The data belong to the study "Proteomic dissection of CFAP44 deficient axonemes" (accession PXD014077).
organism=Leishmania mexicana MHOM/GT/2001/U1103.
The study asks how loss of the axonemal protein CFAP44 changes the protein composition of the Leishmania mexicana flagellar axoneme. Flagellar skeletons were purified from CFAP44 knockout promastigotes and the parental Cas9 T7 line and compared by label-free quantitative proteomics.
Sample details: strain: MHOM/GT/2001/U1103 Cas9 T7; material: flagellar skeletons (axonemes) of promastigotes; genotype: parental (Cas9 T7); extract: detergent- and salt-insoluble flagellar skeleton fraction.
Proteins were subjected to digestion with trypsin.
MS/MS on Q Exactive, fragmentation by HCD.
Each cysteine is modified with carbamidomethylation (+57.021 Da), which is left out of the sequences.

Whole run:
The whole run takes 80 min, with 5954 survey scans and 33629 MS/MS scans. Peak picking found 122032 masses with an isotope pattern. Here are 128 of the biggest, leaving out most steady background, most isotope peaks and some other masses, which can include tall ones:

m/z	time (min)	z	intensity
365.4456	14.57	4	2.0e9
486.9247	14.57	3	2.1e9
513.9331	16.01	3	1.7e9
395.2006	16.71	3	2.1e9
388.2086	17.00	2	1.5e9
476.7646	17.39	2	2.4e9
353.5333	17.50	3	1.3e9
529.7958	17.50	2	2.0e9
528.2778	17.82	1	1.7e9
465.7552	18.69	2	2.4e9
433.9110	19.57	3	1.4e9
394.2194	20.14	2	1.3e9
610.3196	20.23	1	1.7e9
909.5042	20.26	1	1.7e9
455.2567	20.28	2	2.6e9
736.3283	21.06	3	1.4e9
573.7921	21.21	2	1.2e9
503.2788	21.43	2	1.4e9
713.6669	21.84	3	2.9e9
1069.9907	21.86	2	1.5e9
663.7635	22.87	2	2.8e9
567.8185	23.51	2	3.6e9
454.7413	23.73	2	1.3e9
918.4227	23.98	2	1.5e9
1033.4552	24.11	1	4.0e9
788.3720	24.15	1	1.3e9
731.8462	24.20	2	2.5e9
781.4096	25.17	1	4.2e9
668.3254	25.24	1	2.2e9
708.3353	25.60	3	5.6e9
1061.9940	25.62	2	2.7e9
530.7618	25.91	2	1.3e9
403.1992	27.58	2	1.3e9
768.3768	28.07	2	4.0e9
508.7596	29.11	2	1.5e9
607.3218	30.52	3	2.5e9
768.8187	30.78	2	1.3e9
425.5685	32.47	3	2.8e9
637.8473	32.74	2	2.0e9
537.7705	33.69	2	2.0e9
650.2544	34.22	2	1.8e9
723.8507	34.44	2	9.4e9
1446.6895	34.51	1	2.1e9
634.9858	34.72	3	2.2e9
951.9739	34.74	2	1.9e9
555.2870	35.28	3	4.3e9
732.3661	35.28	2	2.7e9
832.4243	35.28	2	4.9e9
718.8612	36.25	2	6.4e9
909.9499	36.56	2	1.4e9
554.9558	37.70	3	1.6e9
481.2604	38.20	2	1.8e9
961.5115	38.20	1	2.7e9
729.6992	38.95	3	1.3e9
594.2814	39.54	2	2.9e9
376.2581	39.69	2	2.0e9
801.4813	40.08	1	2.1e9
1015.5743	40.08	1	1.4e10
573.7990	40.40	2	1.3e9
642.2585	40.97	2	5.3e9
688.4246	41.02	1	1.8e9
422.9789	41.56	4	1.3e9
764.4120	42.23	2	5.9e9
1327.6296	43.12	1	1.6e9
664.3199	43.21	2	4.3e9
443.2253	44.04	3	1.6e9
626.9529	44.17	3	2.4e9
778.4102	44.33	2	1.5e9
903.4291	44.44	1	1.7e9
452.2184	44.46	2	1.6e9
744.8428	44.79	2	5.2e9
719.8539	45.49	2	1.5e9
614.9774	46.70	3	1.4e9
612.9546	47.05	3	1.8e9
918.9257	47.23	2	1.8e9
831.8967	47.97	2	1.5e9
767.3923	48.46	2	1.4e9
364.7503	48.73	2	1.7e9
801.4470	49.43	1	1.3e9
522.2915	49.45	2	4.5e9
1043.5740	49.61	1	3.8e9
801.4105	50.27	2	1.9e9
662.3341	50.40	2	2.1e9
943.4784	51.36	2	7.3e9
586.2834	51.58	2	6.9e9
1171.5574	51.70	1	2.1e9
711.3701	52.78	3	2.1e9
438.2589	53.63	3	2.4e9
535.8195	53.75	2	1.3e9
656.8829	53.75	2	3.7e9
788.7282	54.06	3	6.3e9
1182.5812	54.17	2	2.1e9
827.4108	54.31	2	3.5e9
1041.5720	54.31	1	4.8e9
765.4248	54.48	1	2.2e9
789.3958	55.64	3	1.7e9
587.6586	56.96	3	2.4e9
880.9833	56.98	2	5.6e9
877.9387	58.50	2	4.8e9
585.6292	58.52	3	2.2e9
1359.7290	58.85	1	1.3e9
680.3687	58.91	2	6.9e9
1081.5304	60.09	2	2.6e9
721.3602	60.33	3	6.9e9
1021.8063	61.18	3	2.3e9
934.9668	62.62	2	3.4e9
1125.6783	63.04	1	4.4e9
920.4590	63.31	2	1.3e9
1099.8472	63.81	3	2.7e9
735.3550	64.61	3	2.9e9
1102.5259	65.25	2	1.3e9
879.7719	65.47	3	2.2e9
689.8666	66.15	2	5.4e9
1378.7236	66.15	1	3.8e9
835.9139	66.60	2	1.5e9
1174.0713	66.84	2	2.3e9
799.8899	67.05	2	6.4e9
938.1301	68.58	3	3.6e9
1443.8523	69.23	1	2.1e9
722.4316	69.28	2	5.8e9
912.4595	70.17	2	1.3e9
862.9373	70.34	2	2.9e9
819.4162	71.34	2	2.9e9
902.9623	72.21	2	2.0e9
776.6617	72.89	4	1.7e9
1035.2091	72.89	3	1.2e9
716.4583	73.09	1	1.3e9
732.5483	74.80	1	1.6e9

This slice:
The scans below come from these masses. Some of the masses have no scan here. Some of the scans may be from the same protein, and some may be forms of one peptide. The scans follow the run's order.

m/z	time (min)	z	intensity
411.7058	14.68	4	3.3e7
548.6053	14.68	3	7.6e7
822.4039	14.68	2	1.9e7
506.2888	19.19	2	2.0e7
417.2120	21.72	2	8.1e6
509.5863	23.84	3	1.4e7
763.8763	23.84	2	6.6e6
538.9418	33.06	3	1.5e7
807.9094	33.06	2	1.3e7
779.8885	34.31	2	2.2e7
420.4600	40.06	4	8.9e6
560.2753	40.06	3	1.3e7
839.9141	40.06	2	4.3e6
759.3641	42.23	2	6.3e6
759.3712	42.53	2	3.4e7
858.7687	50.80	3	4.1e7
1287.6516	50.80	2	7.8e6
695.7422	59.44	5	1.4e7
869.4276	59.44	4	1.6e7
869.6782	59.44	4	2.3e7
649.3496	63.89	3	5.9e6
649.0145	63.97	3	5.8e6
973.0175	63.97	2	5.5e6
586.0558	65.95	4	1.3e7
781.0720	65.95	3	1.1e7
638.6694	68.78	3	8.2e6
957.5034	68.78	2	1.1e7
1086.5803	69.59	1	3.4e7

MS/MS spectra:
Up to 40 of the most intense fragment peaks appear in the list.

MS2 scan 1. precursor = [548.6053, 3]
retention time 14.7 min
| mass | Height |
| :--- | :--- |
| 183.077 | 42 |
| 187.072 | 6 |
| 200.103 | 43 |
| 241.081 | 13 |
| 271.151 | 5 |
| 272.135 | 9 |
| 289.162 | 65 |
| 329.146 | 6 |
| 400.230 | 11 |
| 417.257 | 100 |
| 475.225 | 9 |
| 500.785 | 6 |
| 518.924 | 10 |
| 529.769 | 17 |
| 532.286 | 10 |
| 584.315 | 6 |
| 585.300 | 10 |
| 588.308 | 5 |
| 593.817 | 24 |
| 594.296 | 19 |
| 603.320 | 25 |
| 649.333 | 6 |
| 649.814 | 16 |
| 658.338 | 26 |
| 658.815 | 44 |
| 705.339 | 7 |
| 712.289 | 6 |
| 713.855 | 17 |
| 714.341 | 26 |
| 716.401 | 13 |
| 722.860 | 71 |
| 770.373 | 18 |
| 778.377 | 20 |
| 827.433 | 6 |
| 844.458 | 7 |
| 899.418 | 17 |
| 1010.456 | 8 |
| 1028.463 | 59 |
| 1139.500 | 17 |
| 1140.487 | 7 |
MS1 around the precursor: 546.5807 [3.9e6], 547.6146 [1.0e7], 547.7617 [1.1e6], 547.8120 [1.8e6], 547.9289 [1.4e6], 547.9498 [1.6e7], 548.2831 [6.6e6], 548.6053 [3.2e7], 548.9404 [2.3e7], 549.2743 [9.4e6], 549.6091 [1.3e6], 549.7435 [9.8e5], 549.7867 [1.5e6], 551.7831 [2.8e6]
Assigned peaks:
183.08  b(2)-17
187.07  int EG
200.10  b(2)
271.15  int NR
329.15  b(3)
400.23  y(3)-17
417.26  y(3)
500.79  y(8)^2
532.29  y(4)
593.82  y(10)^2
603.32  y(5)
649.33  y(11)-18^2
658.34  y(11)^2
713.86  y(12)-18^2
714.34  y(12)-17^2
716.40  y(6)
722.86  y(12)^2
778.38  y(13)-17^2
827.43  y(7)-17
844.46  y(7)
Possible peptides:
#1 AQEEGERQLADNRK: highly likely, 90%
From: Flagellar attachment zone protein (LMXM_33_0690, E9B4N8)

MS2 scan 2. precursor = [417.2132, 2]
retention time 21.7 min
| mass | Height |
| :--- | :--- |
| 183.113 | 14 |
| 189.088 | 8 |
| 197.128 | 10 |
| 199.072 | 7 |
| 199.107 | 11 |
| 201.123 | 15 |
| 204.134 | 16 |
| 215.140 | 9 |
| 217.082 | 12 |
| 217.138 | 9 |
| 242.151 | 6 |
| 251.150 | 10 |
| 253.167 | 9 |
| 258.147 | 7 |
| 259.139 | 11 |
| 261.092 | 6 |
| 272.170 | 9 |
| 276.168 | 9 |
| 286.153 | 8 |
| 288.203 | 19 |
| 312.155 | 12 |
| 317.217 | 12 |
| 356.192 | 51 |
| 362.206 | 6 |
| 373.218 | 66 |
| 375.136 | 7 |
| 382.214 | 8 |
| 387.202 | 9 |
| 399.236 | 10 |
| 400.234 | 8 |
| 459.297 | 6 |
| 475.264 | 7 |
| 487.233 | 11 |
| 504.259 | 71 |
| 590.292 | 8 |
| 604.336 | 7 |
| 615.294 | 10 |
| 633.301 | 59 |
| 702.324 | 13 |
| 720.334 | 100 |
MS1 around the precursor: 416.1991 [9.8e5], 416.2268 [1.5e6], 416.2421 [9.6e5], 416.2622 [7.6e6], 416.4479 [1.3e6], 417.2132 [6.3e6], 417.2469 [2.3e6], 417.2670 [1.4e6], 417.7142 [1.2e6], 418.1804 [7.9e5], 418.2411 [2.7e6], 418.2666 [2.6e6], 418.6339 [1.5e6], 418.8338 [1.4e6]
Assigned peaks:
183.11  b(2)-18
189.09  int SE-28
199.07  int SE-18
199.11  int PT
201.12  b(2)
217.08  int SE
259.14  y(2)-17
261.09  int EM
276.17  y(2)
312.16  b(3)-18
356.19  y(3)-17
373.22  y(3)
487.23  y(4)-17
504.26  y(4)
615.29  y(5)-18
633.30  y(5)
702.32  y(6)-18
720.33  y(6)
Possible peptides:
#1 LSEMPTR: almost certain, 99%
From: Flagellar attachment zone protein (LMXM_33_0690, E9B4N8)

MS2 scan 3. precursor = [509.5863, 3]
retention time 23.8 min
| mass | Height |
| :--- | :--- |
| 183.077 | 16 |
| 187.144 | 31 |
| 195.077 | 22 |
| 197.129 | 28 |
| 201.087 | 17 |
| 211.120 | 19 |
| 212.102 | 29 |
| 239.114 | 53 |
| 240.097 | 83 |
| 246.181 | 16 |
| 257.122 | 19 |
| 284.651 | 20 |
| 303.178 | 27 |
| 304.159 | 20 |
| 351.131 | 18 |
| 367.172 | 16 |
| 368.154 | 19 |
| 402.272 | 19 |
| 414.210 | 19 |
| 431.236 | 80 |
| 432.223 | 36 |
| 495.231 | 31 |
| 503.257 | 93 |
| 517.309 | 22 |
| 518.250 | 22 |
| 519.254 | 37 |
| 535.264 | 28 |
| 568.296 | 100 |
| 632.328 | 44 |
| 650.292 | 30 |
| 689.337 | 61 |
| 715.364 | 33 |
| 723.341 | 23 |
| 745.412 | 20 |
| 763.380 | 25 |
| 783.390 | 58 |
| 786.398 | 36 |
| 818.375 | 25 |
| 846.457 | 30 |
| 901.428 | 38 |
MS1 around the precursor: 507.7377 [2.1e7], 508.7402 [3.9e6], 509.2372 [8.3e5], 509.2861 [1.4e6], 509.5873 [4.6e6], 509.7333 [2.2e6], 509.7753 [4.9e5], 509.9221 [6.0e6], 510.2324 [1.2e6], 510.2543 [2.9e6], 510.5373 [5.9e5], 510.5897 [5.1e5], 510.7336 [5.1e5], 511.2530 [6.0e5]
Assigned peaks:
239.11  b(2)-18
240.10  b(2)-17
257.12  b(2)
284.65  y(4)^2
303.18  y(2)
367.17  b(3)-18
368.15  b(3)-17
414.21  y(3)-17
431.24  y(3)
495.23  b(4)-18
568.30  y(4)
715.36  y(5)
723.34  b(6)-18
786.40  y(6)
901.43  y(7)
Possible peptides:
#1 QQQQLDAFHQQR: almost certain, 99%
From: Flagellar attachment zone protein (LMXM_33_0690, E9B4N8)

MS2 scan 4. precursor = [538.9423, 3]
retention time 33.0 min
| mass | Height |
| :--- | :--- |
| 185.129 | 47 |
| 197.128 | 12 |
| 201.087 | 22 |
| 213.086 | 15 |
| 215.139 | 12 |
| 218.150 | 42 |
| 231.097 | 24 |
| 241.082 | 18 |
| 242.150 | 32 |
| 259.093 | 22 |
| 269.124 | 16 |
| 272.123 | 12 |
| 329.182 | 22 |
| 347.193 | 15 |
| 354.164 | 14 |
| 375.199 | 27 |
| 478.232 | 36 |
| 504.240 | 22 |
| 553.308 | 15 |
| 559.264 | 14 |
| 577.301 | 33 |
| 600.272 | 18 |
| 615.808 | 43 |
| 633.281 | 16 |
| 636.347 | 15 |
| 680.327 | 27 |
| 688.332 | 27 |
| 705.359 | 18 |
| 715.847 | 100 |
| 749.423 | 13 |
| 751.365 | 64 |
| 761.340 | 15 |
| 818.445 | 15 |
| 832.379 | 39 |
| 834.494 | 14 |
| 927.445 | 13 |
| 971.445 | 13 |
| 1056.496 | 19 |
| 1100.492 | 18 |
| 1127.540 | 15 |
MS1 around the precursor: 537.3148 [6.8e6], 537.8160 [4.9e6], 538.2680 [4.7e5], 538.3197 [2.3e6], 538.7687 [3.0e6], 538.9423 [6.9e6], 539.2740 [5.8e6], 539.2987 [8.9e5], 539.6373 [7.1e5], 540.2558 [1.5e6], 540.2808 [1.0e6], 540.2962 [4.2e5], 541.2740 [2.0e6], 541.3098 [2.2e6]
Assigned peaks:
185.13  b(2)
201.09  int AE
231.10  int EE-28
241.08  int EE-18
259.09  int EE
272.12  int AAE
375.20  y(3)
504.24  y(4)
559.26  y(9)^2
615.81  y(10)^2
633.28  y(5)
680.33  y(11)^2
715.85  y(12)^2
751.37  y(13)^2
761.34  y(6)
832.38  y(7)
971.45  y(8)-17
1100.49  y(9)-17
Possible peptides:
#1 LAAELERAQEEAER: almost certain, 99%
From: Flagellar attachment zone protein (LMXM_33_0690, E9B4N8)

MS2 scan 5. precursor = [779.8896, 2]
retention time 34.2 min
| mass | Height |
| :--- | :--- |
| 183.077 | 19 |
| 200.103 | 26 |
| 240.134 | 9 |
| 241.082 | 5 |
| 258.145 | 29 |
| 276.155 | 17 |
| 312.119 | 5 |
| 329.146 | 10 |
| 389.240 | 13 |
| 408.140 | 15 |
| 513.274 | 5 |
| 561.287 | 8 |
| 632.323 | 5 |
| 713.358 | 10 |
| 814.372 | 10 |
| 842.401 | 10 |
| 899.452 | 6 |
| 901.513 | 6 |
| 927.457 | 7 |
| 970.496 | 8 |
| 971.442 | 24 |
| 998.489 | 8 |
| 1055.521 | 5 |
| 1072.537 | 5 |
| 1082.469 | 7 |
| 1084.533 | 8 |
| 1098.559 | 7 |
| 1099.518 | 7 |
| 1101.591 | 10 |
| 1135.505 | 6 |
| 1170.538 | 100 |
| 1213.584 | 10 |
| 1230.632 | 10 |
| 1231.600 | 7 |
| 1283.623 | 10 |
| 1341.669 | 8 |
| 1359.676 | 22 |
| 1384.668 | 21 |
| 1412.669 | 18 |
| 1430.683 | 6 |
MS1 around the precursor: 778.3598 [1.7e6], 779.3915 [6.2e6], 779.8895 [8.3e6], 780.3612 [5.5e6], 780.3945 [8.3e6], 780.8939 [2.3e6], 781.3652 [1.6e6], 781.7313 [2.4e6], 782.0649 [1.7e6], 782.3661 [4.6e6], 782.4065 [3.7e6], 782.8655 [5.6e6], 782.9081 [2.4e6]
Assigned peaks:
183.08  b(2)-17
200.10  b(2)
258.15  y(2)-18
276.16  y(2)
312.12  b(3)-17
329.15  b(3)
389.24  y(3)
561.29  y(5)
632.32  y(6)
814.37  b(7)
899.45  a(8)
901.51  y(8)
927.46  b(8)
970.50  a(9)
998.49  b(9)
1055.52  b(10)
1101.59  y(10)
1170.54  b(11)
1230.63  y(11)
1283.62  b(12)
1341.67  y(12)-18
1359.68  y(12)
1384.67  a(13)
1412.67  b(13)
Possible peptides:
#1 AQEEAERLAGDLEK: almost certain, 99%
From: Flagellar attachment zone protein (LMXM_33_0690, E9B4N8)

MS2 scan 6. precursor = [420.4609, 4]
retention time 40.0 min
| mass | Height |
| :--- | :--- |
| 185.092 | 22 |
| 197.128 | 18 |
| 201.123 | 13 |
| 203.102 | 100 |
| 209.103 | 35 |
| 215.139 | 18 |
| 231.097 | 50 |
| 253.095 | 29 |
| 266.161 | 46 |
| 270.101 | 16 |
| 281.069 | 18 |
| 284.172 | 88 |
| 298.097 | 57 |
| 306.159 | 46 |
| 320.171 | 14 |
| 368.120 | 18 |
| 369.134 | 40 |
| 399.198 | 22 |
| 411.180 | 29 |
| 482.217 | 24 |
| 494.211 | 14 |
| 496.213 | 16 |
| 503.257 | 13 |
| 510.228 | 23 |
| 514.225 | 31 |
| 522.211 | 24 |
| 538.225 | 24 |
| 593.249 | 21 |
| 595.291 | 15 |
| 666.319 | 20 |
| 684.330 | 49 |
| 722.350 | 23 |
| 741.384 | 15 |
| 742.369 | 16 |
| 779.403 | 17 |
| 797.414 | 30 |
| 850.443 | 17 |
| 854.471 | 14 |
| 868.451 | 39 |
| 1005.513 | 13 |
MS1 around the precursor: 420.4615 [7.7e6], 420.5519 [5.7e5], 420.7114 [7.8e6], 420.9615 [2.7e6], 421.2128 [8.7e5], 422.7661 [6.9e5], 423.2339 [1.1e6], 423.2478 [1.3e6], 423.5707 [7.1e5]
Assigned peaks:
266.16  y(2)-18
284.17  y(2)
368.12  int DDH
369.13  int CHA
399.20  y(3)
411.18  int ICH
482.22  int ICHA
496.21  y(4)-18
503.26  y(9)^2
514.23  y(4)
666.32  y(6)-18
684.33  y(6)
779.40  y(7)-18
797.41  y(7)
850.44  y(8)-18
868.45  y(8)
1005.51  y(9)
Possible peptides:
#1 AVTEICHALGIDDHK: almost certain, 99%
From: Flagellar attachment zone protein (LMXM_33_0690, E9B4N8)

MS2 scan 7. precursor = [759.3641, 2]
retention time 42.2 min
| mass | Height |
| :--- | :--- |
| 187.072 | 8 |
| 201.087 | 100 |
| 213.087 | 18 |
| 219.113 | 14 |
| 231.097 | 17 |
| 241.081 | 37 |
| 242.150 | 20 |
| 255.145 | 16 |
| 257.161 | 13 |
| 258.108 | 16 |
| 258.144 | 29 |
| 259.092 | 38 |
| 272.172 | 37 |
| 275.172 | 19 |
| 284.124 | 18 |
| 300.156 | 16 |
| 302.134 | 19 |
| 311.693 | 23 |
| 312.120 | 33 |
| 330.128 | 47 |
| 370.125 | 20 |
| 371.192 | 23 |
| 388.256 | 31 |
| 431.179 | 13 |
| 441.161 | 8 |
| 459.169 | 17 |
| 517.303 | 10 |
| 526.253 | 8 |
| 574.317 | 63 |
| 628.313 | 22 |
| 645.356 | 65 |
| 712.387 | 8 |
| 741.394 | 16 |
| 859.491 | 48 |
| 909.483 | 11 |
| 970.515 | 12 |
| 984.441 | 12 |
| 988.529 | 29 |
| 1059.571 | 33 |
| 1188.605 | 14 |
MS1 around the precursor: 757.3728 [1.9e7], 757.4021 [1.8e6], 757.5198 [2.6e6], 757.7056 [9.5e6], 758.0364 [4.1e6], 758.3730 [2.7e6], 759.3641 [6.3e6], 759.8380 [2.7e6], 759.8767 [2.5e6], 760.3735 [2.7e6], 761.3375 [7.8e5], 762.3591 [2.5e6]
Assigned peaks:
187.07  int GE
201.09  b(2)
213.09  int ET-18
231.10  int ET
241.08  int EE-18
242.15  int LQ
257.16  y(2)-18
258.11  int AGE
258.14  y(2)-17
259.09  int EE
275.17  y(2)
300.16  int GEL
302.13  a(3)
312.12  b(3)-18
330.13  b(3)
371.19  int ELQ
388.26  y(3)
431.18  a(4)
441.16  b(4)-18
459.17  b(4)
517.30  y(4)
574.32  y(5)
645.36  y(6)
859.49  y(8)
970.52  y(9)-18
988.53  y(9)
1059.57  y(10)
1188.61  y(11)
Possible peptides:
#1 AEEEAETLAGELQK: highly likely, 90%
From: Flagellar attachment zone protein (LMXM_33_0690, E9B4N8)

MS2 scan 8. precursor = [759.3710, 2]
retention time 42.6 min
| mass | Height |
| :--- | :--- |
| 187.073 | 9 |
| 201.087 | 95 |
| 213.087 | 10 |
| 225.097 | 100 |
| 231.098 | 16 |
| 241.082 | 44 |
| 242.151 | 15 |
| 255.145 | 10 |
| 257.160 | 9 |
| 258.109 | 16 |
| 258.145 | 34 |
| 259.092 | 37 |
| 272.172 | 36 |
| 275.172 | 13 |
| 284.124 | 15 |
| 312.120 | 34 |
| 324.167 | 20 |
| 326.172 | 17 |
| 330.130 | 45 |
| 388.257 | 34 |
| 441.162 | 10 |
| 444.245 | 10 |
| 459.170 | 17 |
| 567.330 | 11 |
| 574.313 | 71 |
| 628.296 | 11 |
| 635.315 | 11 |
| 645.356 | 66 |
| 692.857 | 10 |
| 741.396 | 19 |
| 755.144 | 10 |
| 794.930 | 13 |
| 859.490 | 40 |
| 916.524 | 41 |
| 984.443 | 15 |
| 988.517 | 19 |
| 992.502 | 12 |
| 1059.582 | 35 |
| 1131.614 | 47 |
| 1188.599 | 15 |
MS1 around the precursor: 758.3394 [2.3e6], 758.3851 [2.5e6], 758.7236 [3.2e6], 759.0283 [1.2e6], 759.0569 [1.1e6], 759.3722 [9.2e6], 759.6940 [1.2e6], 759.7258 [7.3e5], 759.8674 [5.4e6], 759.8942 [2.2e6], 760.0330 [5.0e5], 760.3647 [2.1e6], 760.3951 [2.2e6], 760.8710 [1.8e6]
The same precursor as scan 7 and at about the same time. Shared peaks include that scan's y(2), y(3), y(5), y(6), y(8), y(9), y(10) and y(11).
Assigned peaks:
187.07  int GE
201.09  b(2)
213.09  int ET-18
231.10  int ET
241.08  int EE-18
242.15  int LQ
257.16  y(2)-18
258.11  int AGE
258.15  y(2)-17
259.09  int EE
275.17  y(2)
312.12  b(3)-18
330.13  b(3)
388.26  y(3)
441.16  b(4)-18
459.17  b(4)
574.31  y(5)
645.36  y(6)
859.49  y(8)
988.52  y(9)
1059.58  y(10)
1188.60  y(11)
Possible peptides:
#1 AEEEAETLAGELQK: almost certain, 99%
From: Flagellar attachment zone protein (LMXM_33_0690, E9B4N8)

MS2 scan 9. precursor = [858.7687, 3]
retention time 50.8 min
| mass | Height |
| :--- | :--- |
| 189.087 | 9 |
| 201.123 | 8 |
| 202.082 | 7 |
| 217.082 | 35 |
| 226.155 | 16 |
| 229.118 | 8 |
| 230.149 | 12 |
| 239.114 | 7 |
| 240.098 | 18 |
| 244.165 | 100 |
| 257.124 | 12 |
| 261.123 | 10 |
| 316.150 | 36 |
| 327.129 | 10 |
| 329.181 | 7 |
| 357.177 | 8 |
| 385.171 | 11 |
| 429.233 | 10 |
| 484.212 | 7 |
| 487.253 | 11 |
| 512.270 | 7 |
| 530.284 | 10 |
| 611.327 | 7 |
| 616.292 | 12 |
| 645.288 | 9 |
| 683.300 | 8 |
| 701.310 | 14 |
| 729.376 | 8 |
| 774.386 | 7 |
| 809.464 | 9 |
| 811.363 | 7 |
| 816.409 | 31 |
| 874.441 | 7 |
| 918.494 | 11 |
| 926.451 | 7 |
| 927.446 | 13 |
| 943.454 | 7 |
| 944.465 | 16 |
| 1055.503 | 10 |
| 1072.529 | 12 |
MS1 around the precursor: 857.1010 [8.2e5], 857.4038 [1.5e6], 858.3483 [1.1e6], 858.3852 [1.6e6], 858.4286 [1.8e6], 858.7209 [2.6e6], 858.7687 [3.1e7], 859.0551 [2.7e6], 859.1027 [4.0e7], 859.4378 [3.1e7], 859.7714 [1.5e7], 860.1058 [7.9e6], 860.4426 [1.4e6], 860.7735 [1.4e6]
Assigned peaks:
189.09  a(2)
201.12  int SL
217.08  b(2)
226.16  y(2)-18
230.15  int TK
244.17  y(2)
257.12  int QQ
261.12  int PY
316.15  b(3)
329.18  int SLQ
385.17  int PSAE
429.23  b(4)
487.25  y(4)
512.27  b(5)-18
530.28  b(5)
616.29  y(5)
645.29  int PYPSAE
729.38  y(6)
816.41  y(7)
918.49  b(8)
926.45  y(8)-18
927.45  y(8)-17
944.47  y(8)
1055.50  y(9)-17
1072.53  y(9)
Possible peptides:
#1 TDVLTKPYPSAESLQQSLEQDPK: almost certain, 99%
From: Flagellar attachment zone protein (LMXM_33_0690, E9B4N8)

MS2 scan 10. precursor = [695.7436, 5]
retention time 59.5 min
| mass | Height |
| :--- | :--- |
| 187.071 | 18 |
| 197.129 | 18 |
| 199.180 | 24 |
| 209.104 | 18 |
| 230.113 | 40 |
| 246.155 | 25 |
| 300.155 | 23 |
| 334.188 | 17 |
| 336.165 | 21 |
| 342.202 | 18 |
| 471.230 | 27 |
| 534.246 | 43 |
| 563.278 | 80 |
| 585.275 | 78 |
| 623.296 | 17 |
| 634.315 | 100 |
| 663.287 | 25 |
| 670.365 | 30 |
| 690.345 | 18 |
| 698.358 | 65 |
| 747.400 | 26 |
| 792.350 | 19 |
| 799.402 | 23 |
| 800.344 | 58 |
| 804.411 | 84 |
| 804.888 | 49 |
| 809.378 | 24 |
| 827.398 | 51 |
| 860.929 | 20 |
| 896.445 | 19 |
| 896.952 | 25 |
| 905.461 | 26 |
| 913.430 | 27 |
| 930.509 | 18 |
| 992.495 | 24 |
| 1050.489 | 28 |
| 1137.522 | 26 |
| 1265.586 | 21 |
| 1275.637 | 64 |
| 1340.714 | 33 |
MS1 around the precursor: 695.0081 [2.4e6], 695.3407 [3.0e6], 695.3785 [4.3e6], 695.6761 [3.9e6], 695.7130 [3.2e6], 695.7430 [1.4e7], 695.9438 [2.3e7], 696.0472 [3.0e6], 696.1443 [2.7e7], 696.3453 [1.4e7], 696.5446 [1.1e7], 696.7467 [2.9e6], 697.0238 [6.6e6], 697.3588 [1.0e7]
Assigned peaks:
300.16  int LDA
471.23  b(4)
534.25  y(4)
585.28  b(5)
663.29  y(5)
670.37  a(6)
698.36  b(6)
799.40  a(7)
800.34  y(6)
827.40  b(7)
860.93  y(14)^2
896.45  y(15)^2
896.95  y(15)^2+i
913.43  y(7)
1050.49  y(8)
1137.52  y(9)
1265.59  y(10)
Possible peptides:
#1 QRADNLETQLDAQEAAITQLQSHLHEAQCR: highly likely, 90%
From: Flagellar attachment zone protein (LMXM_33_0690, E9B4N8)
Probable second peptide in the scan: WSMPVHAPWSTGLATSEAR (3+), giving y(2) 246.16, y(5) 563.28, y(6) 634.32, y(7) 747.40, b(7) 809.38, y(10) 992.50, y(12) 1275.64

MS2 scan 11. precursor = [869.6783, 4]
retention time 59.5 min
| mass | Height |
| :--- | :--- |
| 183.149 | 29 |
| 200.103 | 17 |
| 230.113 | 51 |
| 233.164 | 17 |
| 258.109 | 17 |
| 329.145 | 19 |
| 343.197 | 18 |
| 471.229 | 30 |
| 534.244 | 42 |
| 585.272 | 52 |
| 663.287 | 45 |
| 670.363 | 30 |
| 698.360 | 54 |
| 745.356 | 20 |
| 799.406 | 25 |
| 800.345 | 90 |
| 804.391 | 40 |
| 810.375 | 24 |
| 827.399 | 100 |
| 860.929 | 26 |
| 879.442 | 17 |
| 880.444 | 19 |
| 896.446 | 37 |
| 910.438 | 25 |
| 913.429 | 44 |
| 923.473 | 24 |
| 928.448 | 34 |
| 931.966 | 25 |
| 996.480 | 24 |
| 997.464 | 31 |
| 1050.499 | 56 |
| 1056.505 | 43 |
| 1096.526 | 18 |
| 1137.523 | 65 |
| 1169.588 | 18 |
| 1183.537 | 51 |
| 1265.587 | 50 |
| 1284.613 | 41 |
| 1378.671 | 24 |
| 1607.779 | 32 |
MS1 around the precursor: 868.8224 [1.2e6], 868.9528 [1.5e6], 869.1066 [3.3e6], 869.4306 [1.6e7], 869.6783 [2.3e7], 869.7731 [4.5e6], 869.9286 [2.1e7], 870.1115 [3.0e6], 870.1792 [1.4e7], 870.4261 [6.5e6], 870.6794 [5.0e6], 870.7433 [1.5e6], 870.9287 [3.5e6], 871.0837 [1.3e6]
Assigned peaks:
200.10  int AQ
230.11  int TQ
258.11  int QE
329.15  int AQE
343.20  int TQL
471.23  b(4)
534.24  y(4)
585.27  b(5)
663.29  y(5)
670.36  a(6)
698.36  b(6)
745.36  y(12)-17^2
799.41  a(7)
800.35  y(6)
804.39  y(13)^2
810.38  b(7)-17
827.40  b(7)
860.93  y(14)^2
896.45  y(15)^2
910.44  b(8)-18
913.43  y(7)
928.45  b(8)
931.97  y(16)^2
996.48  y(17)^2
1050.50  y(8)
1056.51  b(9)
1137.52  y(9)
1169.59  b(10)
1265.59  y(10)
1284.61  b(11)
1378.67  y(11)
1607.78  y(13)
Possible peptides:
#1 QRADNLETQLDAQEAAITQLQSHLHEAQCR via the M+1 peak: highly likely, 85%
#2 RQADNLETQLDAQEAAITQLQSHLHEAQCR via the M+1 peak: less likely, 5%
#3 QRADNLETQLDAQ[Deamidated]EAAITQLQSHLHEAQCR: less likely, 5%
From: Flagellar attachment zone protein (LMXM_33_0690, E9B4N8)

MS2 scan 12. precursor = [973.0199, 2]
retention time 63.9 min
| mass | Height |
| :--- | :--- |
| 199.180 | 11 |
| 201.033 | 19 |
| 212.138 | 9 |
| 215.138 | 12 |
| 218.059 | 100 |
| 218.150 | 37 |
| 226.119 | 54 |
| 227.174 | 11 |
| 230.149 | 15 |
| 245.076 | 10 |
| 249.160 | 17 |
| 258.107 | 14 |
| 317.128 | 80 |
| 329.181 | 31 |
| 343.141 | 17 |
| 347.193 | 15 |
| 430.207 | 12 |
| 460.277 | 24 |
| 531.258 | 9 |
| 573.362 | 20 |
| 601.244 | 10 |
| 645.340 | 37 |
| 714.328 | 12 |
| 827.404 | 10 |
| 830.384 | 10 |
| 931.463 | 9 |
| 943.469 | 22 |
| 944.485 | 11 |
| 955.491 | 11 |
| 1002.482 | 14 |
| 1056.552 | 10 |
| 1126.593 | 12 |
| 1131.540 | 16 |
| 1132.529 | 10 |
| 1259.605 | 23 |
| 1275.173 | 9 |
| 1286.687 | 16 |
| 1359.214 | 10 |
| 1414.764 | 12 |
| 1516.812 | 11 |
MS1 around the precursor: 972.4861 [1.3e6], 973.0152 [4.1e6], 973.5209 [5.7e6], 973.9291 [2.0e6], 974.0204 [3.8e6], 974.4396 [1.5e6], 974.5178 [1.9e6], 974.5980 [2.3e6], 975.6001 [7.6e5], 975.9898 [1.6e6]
Assigned peaks:
199.18  int IL-28
212.14  int TK-18
215.14  int LT
218.06  b(2)
218.15  y(2)
227.17  int IL
230.15  int TK
245.08  int DE
258.11  int EQ
317.13  b(3)
329.18  y(3)-18
347.19  y(3)
430.21  b(4)
460.28  y(4)
531.26  b(5)
573.36  y(5)
1002.48  b(9)
1131.54  b(10)
1259.61  b(11)
1286.69  y(11)
1414.76  y(12)
Possible peptides:
#1 GCVLTKDEVEQILLEAK: almost certain, 99%
From: Flagellar attachment zone protein (LMXM_33_0690, E9B4N8)

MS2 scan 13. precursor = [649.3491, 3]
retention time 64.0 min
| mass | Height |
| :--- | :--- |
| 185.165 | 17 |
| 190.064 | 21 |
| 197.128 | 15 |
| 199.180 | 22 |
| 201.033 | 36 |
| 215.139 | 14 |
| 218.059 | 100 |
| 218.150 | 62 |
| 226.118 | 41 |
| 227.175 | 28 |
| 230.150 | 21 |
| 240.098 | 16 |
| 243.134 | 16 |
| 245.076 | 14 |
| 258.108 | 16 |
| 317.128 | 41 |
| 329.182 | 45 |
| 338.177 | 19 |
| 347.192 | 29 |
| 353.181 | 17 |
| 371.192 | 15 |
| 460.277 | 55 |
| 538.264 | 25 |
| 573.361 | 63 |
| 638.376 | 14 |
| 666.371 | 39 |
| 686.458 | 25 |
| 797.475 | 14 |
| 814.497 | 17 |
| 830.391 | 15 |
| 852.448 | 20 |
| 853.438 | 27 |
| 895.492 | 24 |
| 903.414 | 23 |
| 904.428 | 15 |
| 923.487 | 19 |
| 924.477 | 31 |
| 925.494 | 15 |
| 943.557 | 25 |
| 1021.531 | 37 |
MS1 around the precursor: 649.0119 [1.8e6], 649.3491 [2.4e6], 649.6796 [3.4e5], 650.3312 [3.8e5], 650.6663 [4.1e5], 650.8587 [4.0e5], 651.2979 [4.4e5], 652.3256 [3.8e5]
Assigned peaks:
190.06  a(2)
197.13  int LT-18
199.18  int IL-28
215.14  int LT
218.06  b(2)
218.15  y(2)
227.18  int IL
230.15  int TK
240.10  int EQ-18
243.13  int LE
245.08  int DE
258.11  int EQ
317.13  b(3)
329.18  y(3)-18
347.19  y(3)
353.18  int EQI-18
371.19  int EQI
460.28  y(4)
573.36  y(5)
797.48  y(7)-17
814.50  y(7)
Possible peptides:
#1 GCVLTKDEVEQILLEAK via the M+1 peak: almost certain, 99%
From: Flagellar attachment zone protein (LMXM_33_0690, E9B4N8)

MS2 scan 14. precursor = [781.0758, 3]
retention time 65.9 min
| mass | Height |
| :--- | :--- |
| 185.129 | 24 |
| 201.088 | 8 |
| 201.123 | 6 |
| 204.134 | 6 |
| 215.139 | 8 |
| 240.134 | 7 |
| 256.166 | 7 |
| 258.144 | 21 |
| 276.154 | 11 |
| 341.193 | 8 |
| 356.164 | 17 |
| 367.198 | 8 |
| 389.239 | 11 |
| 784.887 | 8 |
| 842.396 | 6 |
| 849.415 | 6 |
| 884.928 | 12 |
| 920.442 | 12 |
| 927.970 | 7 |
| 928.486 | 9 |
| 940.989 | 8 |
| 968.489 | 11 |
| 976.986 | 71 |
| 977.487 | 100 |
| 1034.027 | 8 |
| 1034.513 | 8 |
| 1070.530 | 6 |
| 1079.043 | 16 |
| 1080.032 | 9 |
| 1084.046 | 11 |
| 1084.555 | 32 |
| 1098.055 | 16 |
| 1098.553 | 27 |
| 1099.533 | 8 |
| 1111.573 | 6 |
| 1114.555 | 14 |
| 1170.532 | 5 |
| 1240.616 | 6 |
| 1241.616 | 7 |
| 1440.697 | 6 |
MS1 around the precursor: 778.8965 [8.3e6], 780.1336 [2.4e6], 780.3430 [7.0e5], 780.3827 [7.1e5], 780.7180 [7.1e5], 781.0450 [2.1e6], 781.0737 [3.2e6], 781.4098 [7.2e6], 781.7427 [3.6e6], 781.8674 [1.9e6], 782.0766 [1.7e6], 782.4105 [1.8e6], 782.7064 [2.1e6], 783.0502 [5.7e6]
Relative to scan 4, the neutral mass is about 726.40 Da heavier. Shared peaks include that scan's b(2). Moved by the same mass, divided by the ion's charge: scan 4's y(12)^2 to 1079.04 (y(19)^2 here), y(13)^2 to 1114.56 (y(20)^2 here).
Assigned peaks:
185.13  b(2)
201.09  int AE
256.17  b(3)
258.14  y(2)-18
276.15  y(2)
367.20  b(4)-18
389.24  y(3)
976.99  b(18)^2
977.49  b(18)^2+i
1034.51  y(18)-18^2
1070.53  y(19)-17^2
1079.04  y(19)^2
1084.56  y(10)-17
1098.06  b(20)^2
1098.55  b(20)^2+i
1111.57  b(10)
1114.56  y(20)^2
1240.62  b(11)
1241.62  b(11)+i
1440.70  b(13)
Possible peptides:
#1 LAAELERAQEEAERLAGDLEK: highly likely, 90%
From: Flagellar attachment zone protein (LMXM_33_0690, E9B4N8)

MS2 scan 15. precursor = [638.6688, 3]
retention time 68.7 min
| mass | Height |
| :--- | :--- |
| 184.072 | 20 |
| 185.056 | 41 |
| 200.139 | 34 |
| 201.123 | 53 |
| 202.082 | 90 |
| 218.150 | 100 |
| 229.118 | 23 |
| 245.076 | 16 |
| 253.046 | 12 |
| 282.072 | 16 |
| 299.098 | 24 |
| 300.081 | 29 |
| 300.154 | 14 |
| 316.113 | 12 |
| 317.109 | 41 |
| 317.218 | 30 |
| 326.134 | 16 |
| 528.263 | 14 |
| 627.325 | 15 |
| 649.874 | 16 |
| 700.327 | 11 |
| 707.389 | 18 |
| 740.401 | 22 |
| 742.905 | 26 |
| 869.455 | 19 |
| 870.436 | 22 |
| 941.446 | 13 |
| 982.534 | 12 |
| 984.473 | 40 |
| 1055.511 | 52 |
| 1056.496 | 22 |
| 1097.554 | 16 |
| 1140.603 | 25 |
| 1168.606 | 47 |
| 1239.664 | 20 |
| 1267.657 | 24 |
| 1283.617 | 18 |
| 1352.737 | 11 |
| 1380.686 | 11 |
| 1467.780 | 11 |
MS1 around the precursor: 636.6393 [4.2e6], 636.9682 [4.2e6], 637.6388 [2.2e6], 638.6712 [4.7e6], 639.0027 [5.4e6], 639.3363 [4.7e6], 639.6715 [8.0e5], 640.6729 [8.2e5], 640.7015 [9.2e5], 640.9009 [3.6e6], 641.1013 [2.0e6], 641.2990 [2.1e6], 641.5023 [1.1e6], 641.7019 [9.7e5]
Assigned peaks:
184.07  b(2)-18
185.06  b(2)-17
200.14  y(2)-18
201.12  y(2)-17
202.08  b(2)
218.15  y(2)
229.12  int DL
245.08  int DE
299.10  b(3)-18
300.08  b(3)-17
300.15  int DLA
316.11  int ADE
317.11  b(3)
317.22  y(3)
649.87  y(11)^2
707.39  y(12)^2
742.91  y(13)^2
1467.78  y(13)-17
Possible peptides:
#1 NSDLADEIDRLQNLVAK: highly likely, 90%
From: Flagellar attachment zone protein (LMXM_33_0690, E9B4N8)

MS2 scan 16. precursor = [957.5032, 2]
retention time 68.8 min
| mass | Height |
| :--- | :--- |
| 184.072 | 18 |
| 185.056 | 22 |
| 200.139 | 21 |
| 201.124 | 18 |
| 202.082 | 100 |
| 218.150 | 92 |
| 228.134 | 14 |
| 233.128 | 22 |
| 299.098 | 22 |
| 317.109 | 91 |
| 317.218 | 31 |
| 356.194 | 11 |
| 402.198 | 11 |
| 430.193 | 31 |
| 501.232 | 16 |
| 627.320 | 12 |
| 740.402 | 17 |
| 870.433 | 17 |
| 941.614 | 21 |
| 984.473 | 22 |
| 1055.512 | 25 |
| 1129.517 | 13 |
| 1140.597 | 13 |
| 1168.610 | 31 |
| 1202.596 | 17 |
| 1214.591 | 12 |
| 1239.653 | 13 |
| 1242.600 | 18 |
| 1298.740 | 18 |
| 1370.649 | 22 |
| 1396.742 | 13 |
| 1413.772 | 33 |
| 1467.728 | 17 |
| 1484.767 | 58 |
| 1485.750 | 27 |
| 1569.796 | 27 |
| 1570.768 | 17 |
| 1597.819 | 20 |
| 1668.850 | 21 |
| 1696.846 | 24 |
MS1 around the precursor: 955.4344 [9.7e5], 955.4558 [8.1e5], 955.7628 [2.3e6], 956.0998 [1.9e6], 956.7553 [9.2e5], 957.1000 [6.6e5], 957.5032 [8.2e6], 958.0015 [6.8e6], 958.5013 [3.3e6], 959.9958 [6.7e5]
The same neutral mass as scan 15, at another charge and at about the same time. The peaks in common include that scan's b(2), b(3), y(2) and y(3).
Assigned peaks:
184.07  b(2)-18
185.06  b(2)-17
200.14  y(2)-18
201.12  y(2)-17
202.08  b(2)
218.15  y(2)
228.13  int NL
299.10  b(3)-18
317.11  b(3)
317.22  y(3)
356.19  int LQN
402.20  a(4)
430.19  b(4)
501.23  b(5)
1129.52  b(10)
1242.60  b(11)
1298.74  y(11)
1370.65  b(12)
1396.74  y(12)-17
1413.77  y(12)
1668.85  a(15)
1696.85  b(15)
Possible peptides:
#1 NSDLADEIDRLQNLVAK: almost certain, 98%
From: Flagellar attachment zone protein (LMXM_33_0690, E9B4N8)

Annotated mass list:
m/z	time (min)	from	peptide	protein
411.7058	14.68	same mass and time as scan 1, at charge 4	AQEEGERQLADNRK	Flagellar attachment zone protein (E9B4N8)
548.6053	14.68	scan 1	AQEEGERQLADNRK	Flagellar attachment zone protein (E9B4N8)
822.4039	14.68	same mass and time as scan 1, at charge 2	AQEEGERQLADNRK	Flagellar attachment zone protein (E9B4N8)
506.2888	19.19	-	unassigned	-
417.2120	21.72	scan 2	LSEMPTR	Flagellar attachment zone protein (E9B4N8)
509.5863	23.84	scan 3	QQQQLDAFHQQR	Flagellar attachment zone protein (E9B4N8)
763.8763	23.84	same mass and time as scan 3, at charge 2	QQQQLDAFHQQR	Flagellar attachment zone protein (E9B4N8)
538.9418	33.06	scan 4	LAAELERAQEEAER	Flagellar attachment zone protein (E9B4N8)
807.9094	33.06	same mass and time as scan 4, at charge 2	LAAELERAQEEAER	Flagellar attachment zone protein (E9B4N8)
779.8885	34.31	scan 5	AQEEAERLAGDLEK	Flagellar attachment zone protein (E9B4N8)
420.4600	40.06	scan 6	AVTEICHALGIDDHK	Flagellar attachment zone protein (E9B4N8)
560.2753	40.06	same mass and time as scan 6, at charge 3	AVTEICHALGIDDHK	Flagellar attachment zone protein (E9B4N8)
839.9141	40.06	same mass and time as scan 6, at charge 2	AVTEICHALGIDDHK	Flagellar attachment zone protein (E9B4N8)
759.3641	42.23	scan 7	AEEEAETLAGELQK	Flagellar attachment zone protein (E9B4N8)
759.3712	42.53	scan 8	AEEEAETLAGELQK	Flagellar attachment zone protein (E9B4N8)
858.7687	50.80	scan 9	TDVLTKPYPSAESLQQSLEQDPK	Flagellar attachment zone protein (E9B4N8)
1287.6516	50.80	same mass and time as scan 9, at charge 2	TDVLTKPYPSAESLQQSLEQDPK	Flagellar attachment zone protein (E9B4N8)
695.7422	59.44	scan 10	QRADNLETQLDAQEAAITQLQSHLHEAQCR	Flagellar attachment zone protein (E9B4N8)
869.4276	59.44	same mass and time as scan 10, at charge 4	QRADNLETQLDAQEAAITQLQSHLHEAQCR	Flagellar attachment zone protein (E9B4N8)
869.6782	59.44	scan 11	QRADNLETQLDAQEAAITQLQSHLHEAQCR via the M+1 peak	Flagellar attachment zone protein (E9B4N8)
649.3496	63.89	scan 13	GCVLTKDEVEQILLEAK via the M+1 peak	Flagellar attachment zone protein (E9B4N8)
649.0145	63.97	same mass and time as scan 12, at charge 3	GCVLTKDEVEQILLEAK	Flagellar attachment zone protein (E9B4N8)
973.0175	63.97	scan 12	GCVLTKDEVEQILLEAK	Flagellar attachment zone protein (E9B4N8)
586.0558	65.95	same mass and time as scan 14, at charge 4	LAAELERAQEEAERLAGDLEK	Flagellar attachment zone protein (E9B4N8)
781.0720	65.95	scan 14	LAAELERAQEEAERLAGDLEK	Flagellar attachment zone protein (E9B4N8)
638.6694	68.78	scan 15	NSDLADEIDRLQNLVAK	Flagellar attachment zone protein (E9B4N8)
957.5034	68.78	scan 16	NSDLADEIDRLQNLVAK	Flagellar attachment zone protein (E9B4N8)
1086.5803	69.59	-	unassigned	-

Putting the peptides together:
- Scans 1, 2, 3, 4, 5, 6, 7, 8, 9, 10, 11, 12, 13, 14, 15 and 16: 12 peptides of Flagellar attachment zone protein (LMXM_33_0690, E9B4N8). These scans cover residues 178-200, 308-324, 495-501, 520-534, 609-625, 687-716, 734-745 and 830-878 of its 2005 residues.